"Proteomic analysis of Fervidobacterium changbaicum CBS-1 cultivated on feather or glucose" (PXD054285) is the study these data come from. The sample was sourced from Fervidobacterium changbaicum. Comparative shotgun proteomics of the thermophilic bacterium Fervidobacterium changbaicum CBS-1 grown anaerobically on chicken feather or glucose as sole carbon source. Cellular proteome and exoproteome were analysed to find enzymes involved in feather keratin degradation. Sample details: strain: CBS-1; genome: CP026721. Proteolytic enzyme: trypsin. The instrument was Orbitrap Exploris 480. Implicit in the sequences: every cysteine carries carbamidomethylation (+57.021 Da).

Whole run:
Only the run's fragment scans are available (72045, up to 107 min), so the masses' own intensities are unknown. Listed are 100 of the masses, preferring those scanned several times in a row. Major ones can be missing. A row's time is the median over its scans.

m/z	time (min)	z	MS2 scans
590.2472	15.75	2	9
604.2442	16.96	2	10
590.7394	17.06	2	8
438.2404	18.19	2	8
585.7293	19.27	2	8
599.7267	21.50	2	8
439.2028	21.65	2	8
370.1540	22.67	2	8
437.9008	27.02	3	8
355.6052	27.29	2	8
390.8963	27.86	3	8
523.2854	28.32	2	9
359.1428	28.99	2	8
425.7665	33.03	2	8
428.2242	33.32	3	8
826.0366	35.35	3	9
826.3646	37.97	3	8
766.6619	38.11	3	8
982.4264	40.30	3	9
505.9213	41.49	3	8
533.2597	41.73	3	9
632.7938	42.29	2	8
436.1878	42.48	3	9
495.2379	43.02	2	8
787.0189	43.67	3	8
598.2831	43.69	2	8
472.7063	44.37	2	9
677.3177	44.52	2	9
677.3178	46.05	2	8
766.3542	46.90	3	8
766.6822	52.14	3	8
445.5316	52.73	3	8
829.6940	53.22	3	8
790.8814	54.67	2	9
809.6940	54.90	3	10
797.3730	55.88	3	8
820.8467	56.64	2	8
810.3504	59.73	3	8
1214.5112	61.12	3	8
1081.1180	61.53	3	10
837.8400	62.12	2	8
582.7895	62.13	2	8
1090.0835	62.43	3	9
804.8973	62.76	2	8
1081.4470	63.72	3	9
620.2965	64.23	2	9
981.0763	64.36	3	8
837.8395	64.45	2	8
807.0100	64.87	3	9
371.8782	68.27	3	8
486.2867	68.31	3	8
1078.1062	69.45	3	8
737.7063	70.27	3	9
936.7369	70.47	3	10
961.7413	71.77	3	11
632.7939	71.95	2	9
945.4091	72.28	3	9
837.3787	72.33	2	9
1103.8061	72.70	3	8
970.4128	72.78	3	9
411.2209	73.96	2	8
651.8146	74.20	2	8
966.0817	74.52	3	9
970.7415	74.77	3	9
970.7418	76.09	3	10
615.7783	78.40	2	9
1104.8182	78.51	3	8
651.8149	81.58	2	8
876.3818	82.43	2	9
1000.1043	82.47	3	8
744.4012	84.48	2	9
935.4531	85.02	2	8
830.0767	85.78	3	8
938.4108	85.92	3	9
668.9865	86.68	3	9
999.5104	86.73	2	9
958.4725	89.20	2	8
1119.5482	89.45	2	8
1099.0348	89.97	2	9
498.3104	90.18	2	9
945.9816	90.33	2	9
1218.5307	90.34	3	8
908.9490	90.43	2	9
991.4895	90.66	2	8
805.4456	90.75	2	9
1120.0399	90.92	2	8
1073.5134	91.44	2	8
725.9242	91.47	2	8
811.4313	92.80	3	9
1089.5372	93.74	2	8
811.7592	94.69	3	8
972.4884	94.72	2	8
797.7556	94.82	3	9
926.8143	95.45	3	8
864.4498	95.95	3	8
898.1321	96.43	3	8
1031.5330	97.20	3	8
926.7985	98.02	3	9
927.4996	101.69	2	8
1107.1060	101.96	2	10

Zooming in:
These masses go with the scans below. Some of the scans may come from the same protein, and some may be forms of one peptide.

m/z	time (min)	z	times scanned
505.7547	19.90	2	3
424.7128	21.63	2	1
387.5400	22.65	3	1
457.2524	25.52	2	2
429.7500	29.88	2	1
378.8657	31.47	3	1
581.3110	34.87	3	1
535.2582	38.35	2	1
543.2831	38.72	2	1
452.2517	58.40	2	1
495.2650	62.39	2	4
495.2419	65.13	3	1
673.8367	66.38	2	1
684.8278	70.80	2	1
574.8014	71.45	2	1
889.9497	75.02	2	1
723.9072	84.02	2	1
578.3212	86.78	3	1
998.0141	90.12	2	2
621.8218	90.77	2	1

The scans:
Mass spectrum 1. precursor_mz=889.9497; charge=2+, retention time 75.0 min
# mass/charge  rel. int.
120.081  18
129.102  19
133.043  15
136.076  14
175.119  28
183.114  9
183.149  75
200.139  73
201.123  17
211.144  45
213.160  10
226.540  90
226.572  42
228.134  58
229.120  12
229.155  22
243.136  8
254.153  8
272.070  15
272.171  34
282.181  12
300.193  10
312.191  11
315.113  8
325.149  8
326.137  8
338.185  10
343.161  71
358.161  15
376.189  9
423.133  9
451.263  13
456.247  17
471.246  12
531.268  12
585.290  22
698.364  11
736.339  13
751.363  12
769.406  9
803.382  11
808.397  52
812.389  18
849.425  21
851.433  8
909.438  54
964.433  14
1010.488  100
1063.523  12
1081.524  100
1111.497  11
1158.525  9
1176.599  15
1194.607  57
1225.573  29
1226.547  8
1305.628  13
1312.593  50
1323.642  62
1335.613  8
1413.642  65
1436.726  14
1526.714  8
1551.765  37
Top candidate: NIDIELATTGGQDIYR (prob. 99%)
From: O-antigen ligase family protein (CBS1_09395, A0AAE6CEF7)
Ion assignments:
Imm-Y 136.076
y1 175.119
a2 200.139
int(ID-CO) 201.123
b2 228.134
int(ID) 229.120
int(IE) 243.136
b3-H2O 325.149
b3-NH3 326.137
y2 338.185
b3 343.161
int(DIE) 358.161
y3 451.263
b4 456.247
int(IDIE) 471.246
b5 585.290
b6 698.364
y6 751.363
b7 769.406
y7 808.397
y8 909.438
y9 1010.488
y10-H2O 1063.523
y10 1081.524
y11-H2O 1176.599
y11 1194.607
y12-H2O 1305.628
y12 1323.642
y13 1436.726
y14 1551.765

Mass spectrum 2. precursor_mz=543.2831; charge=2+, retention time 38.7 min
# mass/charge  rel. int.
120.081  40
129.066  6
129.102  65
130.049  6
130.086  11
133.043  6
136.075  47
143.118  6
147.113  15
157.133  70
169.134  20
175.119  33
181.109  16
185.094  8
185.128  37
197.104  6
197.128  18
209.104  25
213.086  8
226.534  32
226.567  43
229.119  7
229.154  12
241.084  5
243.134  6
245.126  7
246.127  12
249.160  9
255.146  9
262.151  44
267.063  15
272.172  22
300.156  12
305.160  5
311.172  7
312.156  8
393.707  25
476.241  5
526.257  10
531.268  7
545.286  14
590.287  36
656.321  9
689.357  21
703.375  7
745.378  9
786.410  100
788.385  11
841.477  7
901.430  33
Top candidate: ALDPVNVDSR (prob. 99%)
From: O-antigen ligase family protein (CBS1_09395, A0AAE6CEF7)
Ion assignments:
a2 157.133
int(PV-CO) 169.134
y1 175.119
int(DP-CO) 185.094
b2 185.128
int(PV) 197.128
int(DP) 213.086
int(LD) 229.119
y2-NH3 245.126
y2 262.151
b3 300.156
int(PVN) 311.172
int(DPV) 312.156
y7^2+ 393.707
y4 476.241
y5 590.287
y6 689.357
y7 786.410
y8 901.430

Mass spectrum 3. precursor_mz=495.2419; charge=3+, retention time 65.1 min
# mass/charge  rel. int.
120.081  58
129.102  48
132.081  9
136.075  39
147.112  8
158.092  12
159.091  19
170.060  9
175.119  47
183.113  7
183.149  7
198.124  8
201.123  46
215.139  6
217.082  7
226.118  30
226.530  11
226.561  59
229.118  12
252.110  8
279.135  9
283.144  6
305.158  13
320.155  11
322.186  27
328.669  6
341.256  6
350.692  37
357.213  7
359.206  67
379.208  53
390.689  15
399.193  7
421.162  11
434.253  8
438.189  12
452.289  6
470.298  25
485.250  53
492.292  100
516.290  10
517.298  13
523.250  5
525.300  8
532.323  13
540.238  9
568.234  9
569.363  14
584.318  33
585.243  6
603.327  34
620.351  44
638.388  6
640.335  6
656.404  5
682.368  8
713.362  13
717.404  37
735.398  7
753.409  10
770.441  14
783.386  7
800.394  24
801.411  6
Top candidate: WNHFVSEVYFR (prob. 99%)
From: O-antigen ligase family protein (CBS1_09395, A0AAE6CEF7)
Ion assignments:
Imm-F 120.081
Imm-Y 136.075
y1-NH3 158.092
Imm-W 159.091
y1 175.119
y2-NH3 305.158
y2 322.186
b3-NH3 421.162
b3 438.189
y3 485.250
b4-NH3 568.234
y4 584.318
y5 713.362
y6 800.394

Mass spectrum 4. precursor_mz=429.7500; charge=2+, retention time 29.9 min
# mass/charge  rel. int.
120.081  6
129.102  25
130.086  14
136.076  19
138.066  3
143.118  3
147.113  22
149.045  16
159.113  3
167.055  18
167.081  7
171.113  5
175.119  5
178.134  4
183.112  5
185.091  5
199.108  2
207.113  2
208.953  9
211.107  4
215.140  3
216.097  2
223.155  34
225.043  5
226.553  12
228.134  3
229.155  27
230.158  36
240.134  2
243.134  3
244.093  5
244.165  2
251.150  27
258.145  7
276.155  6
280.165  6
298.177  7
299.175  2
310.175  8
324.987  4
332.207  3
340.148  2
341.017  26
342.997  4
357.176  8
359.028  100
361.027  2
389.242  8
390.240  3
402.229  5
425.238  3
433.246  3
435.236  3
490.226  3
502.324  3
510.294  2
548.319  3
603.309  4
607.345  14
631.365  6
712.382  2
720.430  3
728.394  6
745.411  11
Top candidate: LNELIEK (prob. 60%); else LNEIIEK (prob. 25%); else INEILEK (prob. 15%)
The sequence fits with Ile and with Leu.
From: O-antigen ligase family protein (CBS1_09395, A0AAE6CEF7)
Ion assignments under the best match:
y1-H2O 129.102
y1-NH3 130.086
y1 147.113
b2-NH3 211.107
b2 228.134
y2-H2O 258.145
y2 276.155
b3-NH3 340.148
b3 357.176
y3 389.242
y4 502.324
y5 631.365
b6 712.382
y6 745.411

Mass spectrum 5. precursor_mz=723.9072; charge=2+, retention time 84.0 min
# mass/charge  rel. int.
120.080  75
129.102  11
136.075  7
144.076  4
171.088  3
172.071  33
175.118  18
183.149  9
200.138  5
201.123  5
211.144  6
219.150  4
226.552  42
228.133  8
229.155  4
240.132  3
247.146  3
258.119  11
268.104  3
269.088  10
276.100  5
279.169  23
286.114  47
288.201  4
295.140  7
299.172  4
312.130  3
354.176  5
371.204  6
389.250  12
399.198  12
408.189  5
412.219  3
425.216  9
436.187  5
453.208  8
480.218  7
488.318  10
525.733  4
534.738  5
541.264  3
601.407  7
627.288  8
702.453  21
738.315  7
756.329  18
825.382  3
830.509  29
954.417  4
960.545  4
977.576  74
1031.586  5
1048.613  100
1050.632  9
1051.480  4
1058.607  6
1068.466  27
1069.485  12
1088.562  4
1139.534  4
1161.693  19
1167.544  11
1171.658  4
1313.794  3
Top candidate: NGNIAFQTLVTLR (prob. 99%)
From: O-antigen ligase family protein (CBS1_09395, A0AAE6CEF7)
Ion assignments:
Imm-F 120.080
a2 144.076
b2 172.071
y1 175.118
int(NI-CO) 200.138
int(VT) 201.123
int(NI) 228.133
a3 258.119
b3-H2O 268.104
b3-NH3 269.088
b3 286.114
y2 288.201
int(NIA) 299.172
a4 371.204
y3 389.250
b4 399.198
b5-NH3 453.208
y4 488.318
y5 601.407
y6 702.453
y7 830.509
y8-NH3 960.545
y8 977.576
y9-NH3 1031.586
y9 1048.613
y10 1161.693

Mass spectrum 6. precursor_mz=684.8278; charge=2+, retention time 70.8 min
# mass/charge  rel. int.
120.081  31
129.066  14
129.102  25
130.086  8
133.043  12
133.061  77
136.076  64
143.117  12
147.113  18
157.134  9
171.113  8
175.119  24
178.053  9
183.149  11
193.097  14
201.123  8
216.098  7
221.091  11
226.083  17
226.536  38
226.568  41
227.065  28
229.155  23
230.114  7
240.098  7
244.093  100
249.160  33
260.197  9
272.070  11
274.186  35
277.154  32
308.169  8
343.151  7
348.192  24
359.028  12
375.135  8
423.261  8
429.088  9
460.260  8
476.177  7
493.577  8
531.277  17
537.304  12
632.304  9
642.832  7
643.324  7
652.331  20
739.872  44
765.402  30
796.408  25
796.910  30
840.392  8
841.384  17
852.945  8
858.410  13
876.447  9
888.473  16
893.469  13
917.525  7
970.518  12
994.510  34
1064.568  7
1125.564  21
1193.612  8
Top candidate: DQMTQIDNYLK (prob. 99%)
From: O-antigen ligase family protein (CBS1_09395, A0AAE6CEF7)
Ion assignments:
y1-H2O 129.102
y1-NH3 130.086
Imm-Y 136.076
y1 147.113
a2 216.098
b2-H2O 226.083
b2-NH3 227.065
b2 244.093
y2 260.197
b3 375.135
y3 423.261
b4 476.177
y4 537.304
y5 652.331
y6 765.402
y7-NH3 876.447
y7 893.469
y8 994.510
y9 1125.564

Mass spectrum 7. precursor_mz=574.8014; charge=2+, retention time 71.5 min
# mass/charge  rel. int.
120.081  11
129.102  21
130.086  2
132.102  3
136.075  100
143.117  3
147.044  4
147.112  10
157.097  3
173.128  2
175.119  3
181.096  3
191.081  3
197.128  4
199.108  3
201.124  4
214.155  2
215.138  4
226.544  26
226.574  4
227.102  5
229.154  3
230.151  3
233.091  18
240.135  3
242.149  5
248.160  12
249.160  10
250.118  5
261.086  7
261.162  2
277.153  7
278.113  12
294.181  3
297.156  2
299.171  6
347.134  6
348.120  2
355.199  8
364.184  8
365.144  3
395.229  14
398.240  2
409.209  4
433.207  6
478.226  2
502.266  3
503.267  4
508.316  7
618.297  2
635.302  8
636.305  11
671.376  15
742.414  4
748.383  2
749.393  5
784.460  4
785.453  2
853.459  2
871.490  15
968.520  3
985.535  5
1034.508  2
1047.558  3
Top candidate: YNSLYLFTK (prob. 99%)
From: O-antigen ligase family protein (CBS1_09395, A0AAE6CEF7)
Ion assignments:
Imm-F 120.081
y1-H2O 129.102
y1-NH3 130.086
Imm-Y 136.075
y1 147.112
int(SL-CO) 173.128
int(SL) 201.124
y2-H2O 230.151
y2 248.160
int(LY-CO) 249.160
a2 250.118
b2-NH3 261.086
int(LY) 277.153
b2 278.113
b3-H2O 347.134
b3-NH3 348.120
int(SLY) 364.184
b3 365.144
y3 395.229
b4 478.226
y4 508.316
y5 671.376
y6 784.460
y7 871.490
y8 985.535

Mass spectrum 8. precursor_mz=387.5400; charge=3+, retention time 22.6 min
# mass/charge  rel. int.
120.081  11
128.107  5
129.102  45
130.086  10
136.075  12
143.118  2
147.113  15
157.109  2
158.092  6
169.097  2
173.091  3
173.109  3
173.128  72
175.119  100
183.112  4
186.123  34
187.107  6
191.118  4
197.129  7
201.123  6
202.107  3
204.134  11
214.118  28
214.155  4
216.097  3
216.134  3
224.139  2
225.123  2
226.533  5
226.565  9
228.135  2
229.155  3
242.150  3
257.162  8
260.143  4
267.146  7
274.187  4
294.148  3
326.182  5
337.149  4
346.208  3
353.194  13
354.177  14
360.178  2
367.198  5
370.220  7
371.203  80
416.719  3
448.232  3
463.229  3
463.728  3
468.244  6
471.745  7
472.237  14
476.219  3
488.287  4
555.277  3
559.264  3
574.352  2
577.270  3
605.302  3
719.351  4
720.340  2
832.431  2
Top candidate: SIQLNHTYGK (prob. 99%)
From: O-antigen ligase family protein (CBS1_09395, A0AAE6CEF7)
Ion assignments:
y1-H2O 129.102
y1-NH3 130.086
Imm-Y 136.075
y1 147.113
a2 173.128
b2-H2O 183.112
y2-H2O 186.123
y2-NH3 187.107
b2 201.123
y2 204.134
y5-H2O^2+ 294.148
y6^2+ 360.178
y3 367.198
y7^2+ 416.719
y4 468.244
y8-H2O^2+ 471.745
y8-NH3^2+ 472.237
y5 605.302
y6 719.351
y7 832.431

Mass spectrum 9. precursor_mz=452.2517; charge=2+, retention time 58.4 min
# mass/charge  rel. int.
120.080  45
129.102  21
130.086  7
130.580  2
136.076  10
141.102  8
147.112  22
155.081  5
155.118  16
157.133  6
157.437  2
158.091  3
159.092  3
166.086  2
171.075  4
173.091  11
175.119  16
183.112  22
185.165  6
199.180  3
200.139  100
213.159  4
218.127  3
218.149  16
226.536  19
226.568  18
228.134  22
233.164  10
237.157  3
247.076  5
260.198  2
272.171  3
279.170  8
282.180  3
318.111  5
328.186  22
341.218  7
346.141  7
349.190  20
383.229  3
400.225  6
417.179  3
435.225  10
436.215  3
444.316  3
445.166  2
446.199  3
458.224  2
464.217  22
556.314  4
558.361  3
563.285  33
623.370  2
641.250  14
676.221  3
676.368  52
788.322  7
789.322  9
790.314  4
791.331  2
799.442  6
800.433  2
Top candidate: NLLVDMAK (prob. 99%)
From: O-antigen ligase family protein (CBS1_09395, A0AAE6CEF7)
Ion assignments:
y1-H2O 129.102
y1-NH3 130.086
y1 147.112
int(LV-CO) 185.165
a2 200.139
int(LV) 213.159
y2 218.149
b2 228.134
int(DM) 247.076
int(DMA) 318.111
int(LVD) 328.186
b3 341.218
int(VDM) 346.141
y3 349.190
int(VDMA) 417.179
y4 464.217
y5 563.285
y6 676.368

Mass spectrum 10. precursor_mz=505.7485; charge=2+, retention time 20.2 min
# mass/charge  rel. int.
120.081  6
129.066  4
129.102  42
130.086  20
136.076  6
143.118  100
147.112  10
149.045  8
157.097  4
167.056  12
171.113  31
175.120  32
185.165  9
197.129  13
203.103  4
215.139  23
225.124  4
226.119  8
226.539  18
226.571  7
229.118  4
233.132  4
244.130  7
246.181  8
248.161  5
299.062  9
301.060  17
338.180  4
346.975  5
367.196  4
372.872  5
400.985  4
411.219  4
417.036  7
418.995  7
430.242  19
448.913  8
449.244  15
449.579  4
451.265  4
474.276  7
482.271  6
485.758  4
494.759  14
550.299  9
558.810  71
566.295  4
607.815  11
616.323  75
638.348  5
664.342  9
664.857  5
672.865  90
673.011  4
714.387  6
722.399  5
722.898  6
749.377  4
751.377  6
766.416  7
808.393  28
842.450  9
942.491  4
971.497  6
Against scan 1, this peptide measures about 768.40 Da lighter. Recurring here: that scan's y1, y2, y3, y6 and y7.
Top candidate: TTGGQDIYR (prob. 85%)
From: O-antigen ligase family protein (CBS1_09395, A0AAE6CEF7)
Ion assignments:
Imm-Y 136.076
y1 175.120
b2 203.103
y2 338.180
y3 451.265
y4 566.295
y6 751.377
y7 808.393

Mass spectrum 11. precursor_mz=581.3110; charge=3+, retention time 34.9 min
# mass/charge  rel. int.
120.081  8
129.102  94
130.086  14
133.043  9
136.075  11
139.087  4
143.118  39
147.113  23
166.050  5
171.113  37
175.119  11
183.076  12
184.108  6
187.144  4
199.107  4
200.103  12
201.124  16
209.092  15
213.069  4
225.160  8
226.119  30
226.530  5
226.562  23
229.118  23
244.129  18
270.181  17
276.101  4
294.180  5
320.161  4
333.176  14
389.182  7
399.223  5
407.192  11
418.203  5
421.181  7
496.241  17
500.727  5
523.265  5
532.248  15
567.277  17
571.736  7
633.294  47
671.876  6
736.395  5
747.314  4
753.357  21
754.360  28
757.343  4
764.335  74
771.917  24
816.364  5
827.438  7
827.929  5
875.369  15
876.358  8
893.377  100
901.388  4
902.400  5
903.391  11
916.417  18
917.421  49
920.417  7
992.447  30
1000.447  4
Top candidate: AQAESERLQNIQNIK (prob. 90%)
From: O-antigen ligase family protein (CBS1_09395, A0AAE6CEF7)
Ion assignments:
y1-H2O 129.102
y1-NH3 130.086
y1 147.113
b2-NH3 183.076
b2 200.103
y11^2+ 671.876
y12^2+ 736.395
y13^2+ 771.917
y14-NH3^2+ 827.438
Likely co-fragmented peptide: GLVEMTNNER (2+), giving b2 171.113, y1 175.119, b3 270.181, b4 399.223, y3 418.203, y4 532.248, y5 633.294, y6 764.335, y7 893.377, y8 992.447

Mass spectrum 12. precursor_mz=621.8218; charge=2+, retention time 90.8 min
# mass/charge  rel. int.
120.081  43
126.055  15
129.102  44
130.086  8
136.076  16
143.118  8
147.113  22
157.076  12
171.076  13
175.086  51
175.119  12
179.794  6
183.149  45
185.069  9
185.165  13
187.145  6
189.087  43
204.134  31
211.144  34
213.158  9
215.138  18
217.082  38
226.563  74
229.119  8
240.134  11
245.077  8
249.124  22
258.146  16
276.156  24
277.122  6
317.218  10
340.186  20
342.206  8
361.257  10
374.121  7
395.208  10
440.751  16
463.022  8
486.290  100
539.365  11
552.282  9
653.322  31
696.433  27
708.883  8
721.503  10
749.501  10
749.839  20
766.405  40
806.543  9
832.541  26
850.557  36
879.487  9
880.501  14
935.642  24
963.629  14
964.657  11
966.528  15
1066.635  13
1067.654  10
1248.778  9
Top candidate: EFSLLTFTER (prob. 90%)
From: O-antigen ligase family protein (CBS1_09395, A0AAE6CEF7)
Ion assignments:
Imm-F 120.081
y1 175.119
a2 249.124
b2 277.122
y4 552.282
y5 653.322
y6 766.405
y7 879.487
y8 966.528

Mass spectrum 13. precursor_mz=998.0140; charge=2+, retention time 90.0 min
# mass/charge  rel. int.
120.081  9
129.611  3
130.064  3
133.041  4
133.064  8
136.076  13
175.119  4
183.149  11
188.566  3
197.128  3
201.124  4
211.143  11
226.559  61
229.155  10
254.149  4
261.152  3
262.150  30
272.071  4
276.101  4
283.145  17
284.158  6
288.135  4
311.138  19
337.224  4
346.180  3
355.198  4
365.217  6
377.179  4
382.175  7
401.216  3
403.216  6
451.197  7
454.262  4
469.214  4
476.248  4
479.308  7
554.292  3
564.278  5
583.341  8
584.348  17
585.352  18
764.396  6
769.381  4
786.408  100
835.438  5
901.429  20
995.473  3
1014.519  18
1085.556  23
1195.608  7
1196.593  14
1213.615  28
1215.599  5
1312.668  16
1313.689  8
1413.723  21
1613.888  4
Against scan 2, the neutral mass is about 909.46 Da heavier. Recurring here: that scan's y1, y2, y4, y7 and y8.
Top candidate: YFASLTVQALDPVNVDSR (prob. 99%)
From: O-antigen ligase family protein (CBS1_09395, A0AAE6CEF7)
Ion assignments:
Imm-F 120.081
Imm-Y 136.076
y1 175.119
int(PV) 197.128
int(SL) 201.124
y2 262.150
a2 283.145
b2 311.138
y3 377.179
b3 382.175
b4-H2O 451.197
y4 476.248
b5-H2O 564.278
b7-H2O 764.396
y7-NH3 769.381
y7 786.408
y8 901.429
y9 1014.519
y10 1085.556
y11-H2O 1195.608
y11-NH3 1196.593
y11 1213.615
y13 1413.723

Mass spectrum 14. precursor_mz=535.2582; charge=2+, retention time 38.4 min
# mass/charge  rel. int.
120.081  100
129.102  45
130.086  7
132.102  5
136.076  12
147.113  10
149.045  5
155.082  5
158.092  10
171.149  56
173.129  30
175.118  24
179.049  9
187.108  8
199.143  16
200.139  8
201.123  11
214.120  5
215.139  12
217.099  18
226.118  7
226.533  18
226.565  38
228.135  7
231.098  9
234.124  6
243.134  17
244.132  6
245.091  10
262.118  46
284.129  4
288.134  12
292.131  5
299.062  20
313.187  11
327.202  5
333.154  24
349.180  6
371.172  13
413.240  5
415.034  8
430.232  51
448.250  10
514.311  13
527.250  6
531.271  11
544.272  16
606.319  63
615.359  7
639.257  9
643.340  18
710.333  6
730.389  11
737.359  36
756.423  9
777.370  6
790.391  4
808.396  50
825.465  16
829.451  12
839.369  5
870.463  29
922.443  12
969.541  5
Top candidate: FNAMASVSSR (prob. 99%)
From: O-antigen ligase family protein (CBS1_09395, A0AAE6CEF7)
Ion assignments:
Imm-F 120.081
y1-NH3 158.092
y1 175.118
a2 234.124
b2-NH3 245.091
b2 262.118
b3 333.154
y3 349.180
y4 448.250
y6 606.319
y7 737.359
y8-H2O 790.391
y8 808.396
y9 922.443

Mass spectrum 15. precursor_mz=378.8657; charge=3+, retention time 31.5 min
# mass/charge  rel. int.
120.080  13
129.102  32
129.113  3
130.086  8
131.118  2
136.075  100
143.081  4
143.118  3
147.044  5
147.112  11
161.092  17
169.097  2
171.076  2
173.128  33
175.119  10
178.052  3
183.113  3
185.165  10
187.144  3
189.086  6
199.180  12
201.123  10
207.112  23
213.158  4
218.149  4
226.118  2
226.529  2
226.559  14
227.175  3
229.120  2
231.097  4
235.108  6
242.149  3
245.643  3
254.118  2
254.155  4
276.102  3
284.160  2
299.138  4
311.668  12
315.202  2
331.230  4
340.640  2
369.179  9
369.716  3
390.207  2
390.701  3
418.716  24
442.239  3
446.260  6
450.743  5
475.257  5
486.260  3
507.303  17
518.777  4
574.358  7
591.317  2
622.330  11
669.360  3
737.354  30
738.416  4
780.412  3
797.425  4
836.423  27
Top candidate: YAYYKDLAK (prob. 99%)
From: O-antigen ligase family protein (CBS1_09395, A0AAE6CEF7)
Ion assignments:
y1-H2O 129.102
y1-NH3 130.086
Imm-Y 136.075
y1 147.112
y2-NH3 201.123
a2 207.112
y2 218.149
b2 235.108
y3 331.230
y4 446.260
y7^2+ 450.743
y8^2+ 486.260
y5 574.358

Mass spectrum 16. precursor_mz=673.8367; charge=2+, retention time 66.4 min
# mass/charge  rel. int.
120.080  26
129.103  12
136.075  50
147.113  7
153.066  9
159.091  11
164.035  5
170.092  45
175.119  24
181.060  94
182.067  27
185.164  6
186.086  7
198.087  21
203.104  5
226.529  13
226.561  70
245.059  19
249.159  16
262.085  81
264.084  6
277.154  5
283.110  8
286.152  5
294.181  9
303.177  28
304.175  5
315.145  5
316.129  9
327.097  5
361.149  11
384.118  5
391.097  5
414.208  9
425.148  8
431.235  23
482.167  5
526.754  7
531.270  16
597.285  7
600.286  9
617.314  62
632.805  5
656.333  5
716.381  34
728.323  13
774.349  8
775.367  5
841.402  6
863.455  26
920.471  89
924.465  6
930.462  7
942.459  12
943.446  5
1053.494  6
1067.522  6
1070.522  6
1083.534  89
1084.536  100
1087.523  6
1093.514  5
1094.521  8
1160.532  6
Top candidate: LYQTIMSTDFK (prob. 99%)
From: O-antigen ligase family protein (CBS1_09395, A0AAE6CEF7)
Ion assignments:
Imm-F 120.080
y1-H2O 129.103
Imm-Y 136.075
y1 147.113
a2 249.159
b2 277.154
y2 294.181
y9-H2O^2+ 526.754
y5 597.285
y6 728.323
y7 841.402
b8-H2O 920.471
y8-H2O 924.465
y8 942.459
b9 1053.494
y9 1070.522
Likely co-fragmented peptide: NM[Oxidation]YGFVWQGAR (2+), giving y1 175.119, b2 262.085, y3 303.177, b3 425.148, y4 431.235, b4 482.167, y5 617.314, y6 716.381, y7 863.455, y9 1083.534

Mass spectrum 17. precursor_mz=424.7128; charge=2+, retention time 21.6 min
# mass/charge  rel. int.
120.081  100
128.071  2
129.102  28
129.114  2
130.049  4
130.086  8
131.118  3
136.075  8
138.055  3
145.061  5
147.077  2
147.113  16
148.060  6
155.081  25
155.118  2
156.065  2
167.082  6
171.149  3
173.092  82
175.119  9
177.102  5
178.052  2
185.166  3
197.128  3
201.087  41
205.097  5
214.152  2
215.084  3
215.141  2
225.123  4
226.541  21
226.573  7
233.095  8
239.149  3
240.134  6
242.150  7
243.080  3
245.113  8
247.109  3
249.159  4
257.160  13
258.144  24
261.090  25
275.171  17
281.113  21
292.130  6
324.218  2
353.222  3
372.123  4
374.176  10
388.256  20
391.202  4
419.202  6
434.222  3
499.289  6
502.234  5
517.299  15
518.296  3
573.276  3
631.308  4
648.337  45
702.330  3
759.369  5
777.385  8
Top candidate: AEMELQK (prob. 99%)
From: O-antigen ligase family protein (CBS1_09395, A0AAE6CEF7)
Ion assignments:
y1-H2O 129.102
y1-NH3 130.086
y1 147.113
a2 173.092
b2 201.087
int(EM-CO) 233.095
int(LQ) 242.150
int(EM-H2O) 243.080
y2-H2O 257.160
y2-NH3 258.144
int(EM) 261.090
y2 275.171
int(MEL) 374.176
y3 388.256
y4-H2O 499.289
int(MELQ) 502.234
y4 517.299
y5-NH3 631.308
y5 648.337
y6-H2O 759.369
y6 777.385

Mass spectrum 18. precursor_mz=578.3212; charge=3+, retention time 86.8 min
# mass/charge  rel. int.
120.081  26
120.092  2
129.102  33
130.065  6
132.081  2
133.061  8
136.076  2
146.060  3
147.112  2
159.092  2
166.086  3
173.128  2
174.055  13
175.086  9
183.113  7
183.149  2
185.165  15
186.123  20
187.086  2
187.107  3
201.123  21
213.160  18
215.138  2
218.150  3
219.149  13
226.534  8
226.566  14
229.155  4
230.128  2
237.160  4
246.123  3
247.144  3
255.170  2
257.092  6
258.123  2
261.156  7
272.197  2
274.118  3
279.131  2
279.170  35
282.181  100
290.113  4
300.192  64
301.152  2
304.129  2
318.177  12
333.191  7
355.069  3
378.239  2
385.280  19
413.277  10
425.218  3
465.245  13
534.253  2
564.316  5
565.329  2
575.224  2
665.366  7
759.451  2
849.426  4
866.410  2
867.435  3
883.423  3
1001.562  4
Top candidate: FVEDLKNQLDSLLAK (prob. 90%)
From: O-antigen ligase family protein (CBS1_09395, A0AAE6CEF7)
Ion assignments:
Imm-F 120.081
y1-H2O 129.102
y1 147.112
y2-NH3 201.123
y2 218.150
a2 219.149
b2 247.144
y10^2+ 565.329
y7 759.451
y9 1001.562

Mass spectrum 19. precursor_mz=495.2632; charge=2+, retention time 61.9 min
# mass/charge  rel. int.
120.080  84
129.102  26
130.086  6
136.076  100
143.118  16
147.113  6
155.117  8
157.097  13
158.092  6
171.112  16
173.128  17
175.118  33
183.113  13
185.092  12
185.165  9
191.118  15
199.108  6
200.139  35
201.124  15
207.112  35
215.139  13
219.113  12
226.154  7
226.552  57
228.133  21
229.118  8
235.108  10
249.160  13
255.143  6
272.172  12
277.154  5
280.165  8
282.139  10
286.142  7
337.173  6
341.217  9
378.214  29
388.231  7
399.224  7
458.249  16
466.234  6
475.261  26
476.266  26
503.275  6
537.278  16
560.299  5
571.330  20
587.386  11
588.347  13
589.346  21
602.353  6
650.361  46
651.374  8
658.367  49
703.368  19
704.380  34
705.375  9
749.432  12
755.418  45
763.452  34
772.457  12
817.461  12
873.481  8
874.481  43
Top candidate: YAPSLWPR (prob. 95%)
From: O-antigen ligase family protein (CBS1_09395, A0AAE6CEF7)
Ion assignments:
Imm-Y 136.076
y1-NH3 158.092
y1 175.118
a2 207.112
b2 235.108
y2-NH3 255.143
y2 272.172
y6^2+ 378.214
y3 458.249
y4 571.330
y5 658.367
y6 755.418

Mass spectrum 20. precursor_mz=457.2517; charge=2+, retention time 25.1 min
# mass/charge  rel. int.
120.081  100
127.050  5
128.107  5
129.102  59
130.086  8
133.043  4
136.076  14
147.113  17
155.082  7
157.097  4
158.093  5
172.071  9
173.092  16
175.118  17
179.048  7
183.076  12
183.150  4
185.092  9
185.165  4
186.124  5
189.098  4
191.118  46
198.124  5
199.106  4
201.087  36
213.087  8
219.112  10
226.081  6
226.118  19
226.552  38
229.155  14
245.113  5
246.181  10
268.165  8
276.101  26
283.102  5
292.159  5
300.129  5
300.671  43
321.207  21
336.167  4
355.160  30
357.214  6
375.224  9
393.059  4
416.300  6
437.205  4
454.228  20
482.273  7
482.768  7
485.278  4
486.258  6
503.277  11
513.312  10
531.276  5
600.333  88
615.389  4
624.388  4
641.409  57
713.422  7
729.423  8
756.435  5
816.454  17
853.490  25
Top candidate: EAIPQEVK (prob. 95%)
From: O-antigen ligase family protein (CBS1_09395, A0AAE6CEF7)
Ion assignments:
y1-H2O 129.102
y1-NH3 130.086
y1 147.113
a2 173.092
b2-H2O 183.076
b2 201.087
y2-NH3 229.155
y2 246.181
y5-NH3^2+ 292.159
y5^2+ 300.671
int(PQE) 355.160
y6^2+ 357.214
y3 375.224
int(PQEV) 454.228
y4-NH3 486.258
y4 503.277
y5 600.333
y6 713.422
Likely co-fragmented peptide: AFGNQPDPQLRK (3+), giving b2 219.112, y3 416.300, y5 641.409, y6 756.435, y7 853.490

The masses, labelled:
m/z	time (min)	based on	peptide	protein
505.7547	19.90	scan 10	TTGGQDIYR	O-antigen ligase family protein (A0AAE6CEF7)
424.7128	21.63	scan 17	AEMELQK	O-antigen ligase family protein (A0AAE6CEF7)
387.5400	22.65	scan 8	SIQLNHTYGK	O-antigen ligase family protein (A0AAE6CEF7)
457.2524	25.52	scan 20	EAIPQEVK	O-antigen ligase family protein (A0AAE6CEF7)
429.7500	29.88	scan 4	LNELIEK (I or L uncertain)	O-antigen ligase family protein (A0AAE6CEF7)
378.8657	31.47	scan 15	YAYYKDLAK	O-antigen ligase family protein (A0AAE6CEF7)
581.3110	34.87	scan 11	AQAESERLQNIQNIK	O-antigen ligase family protein (A0AAE6CEF7)
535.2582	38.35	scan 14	FNAMASVSSR	O-antigen ligase family protein (A0AAE6CEF7)
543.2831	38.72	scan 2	ALDPVNVDSR	O-antigen ligase family protein (A0AAE6CEF7)
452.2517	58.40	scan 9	NLLVDMAK	O-antigen ligase family protein (A0AAE6CEF7)
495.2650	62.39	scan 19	YAPSLWPR	O-antigen ligase family protein (A0AAE6CEF7)
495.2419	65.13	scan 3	WNHFVSEVYFR	O-antigen ligase family protein (A0AAE6CEF7)
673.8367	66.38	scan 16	LYQTIMSTDFK	O-antigen ligase family protein (A0AAE6CEF7)
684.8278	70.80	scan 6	DQMTQIDNYLK	O-antigen ligase family protein (A0AAE6CEF7)
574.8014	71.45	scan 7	YNSLYLFTK	O-antigen ligase family protein (A0AAE6CEF7)
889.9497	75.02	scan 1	NIDIELATTGGQDIYR	O-antigen ligase family protein (A0AAE6CEF7)
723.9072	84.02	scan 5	NGNIAFQTLVTLR	O-antigen ligase family protein (A0AAE6CEF7)
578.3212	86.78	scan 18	FVEDLKNQLDSLLAK	O-antigen ligase family protein (A0AAE6CEF7)
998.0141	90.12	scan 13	YFASLTVQALDPVNVDSR	O-antigen ligase family protein (A0AAE6CEF7)
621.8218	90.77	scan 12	EFSLLTFTER	O-antigen ligase family protein (A0AAE6CEF7)

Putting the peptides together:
- Scans 1, 2, 3, 4, 5, 6, 7, 8, 9, 10, 11, 12, 13, 14, 15, 16, 17, 18, 19 and 20: 20 peptides of O-antigen ligase family protein (CBS1_09395, A0AAE6CEF7). These scans cover residues 256-262, 311-320, 496-530, 572-586, 601-608, 621-630, 677-685, 713-722, 732-740, 789-830, 906-920, 941-951, 964-971 and 1082-1088 of its 1090 residues.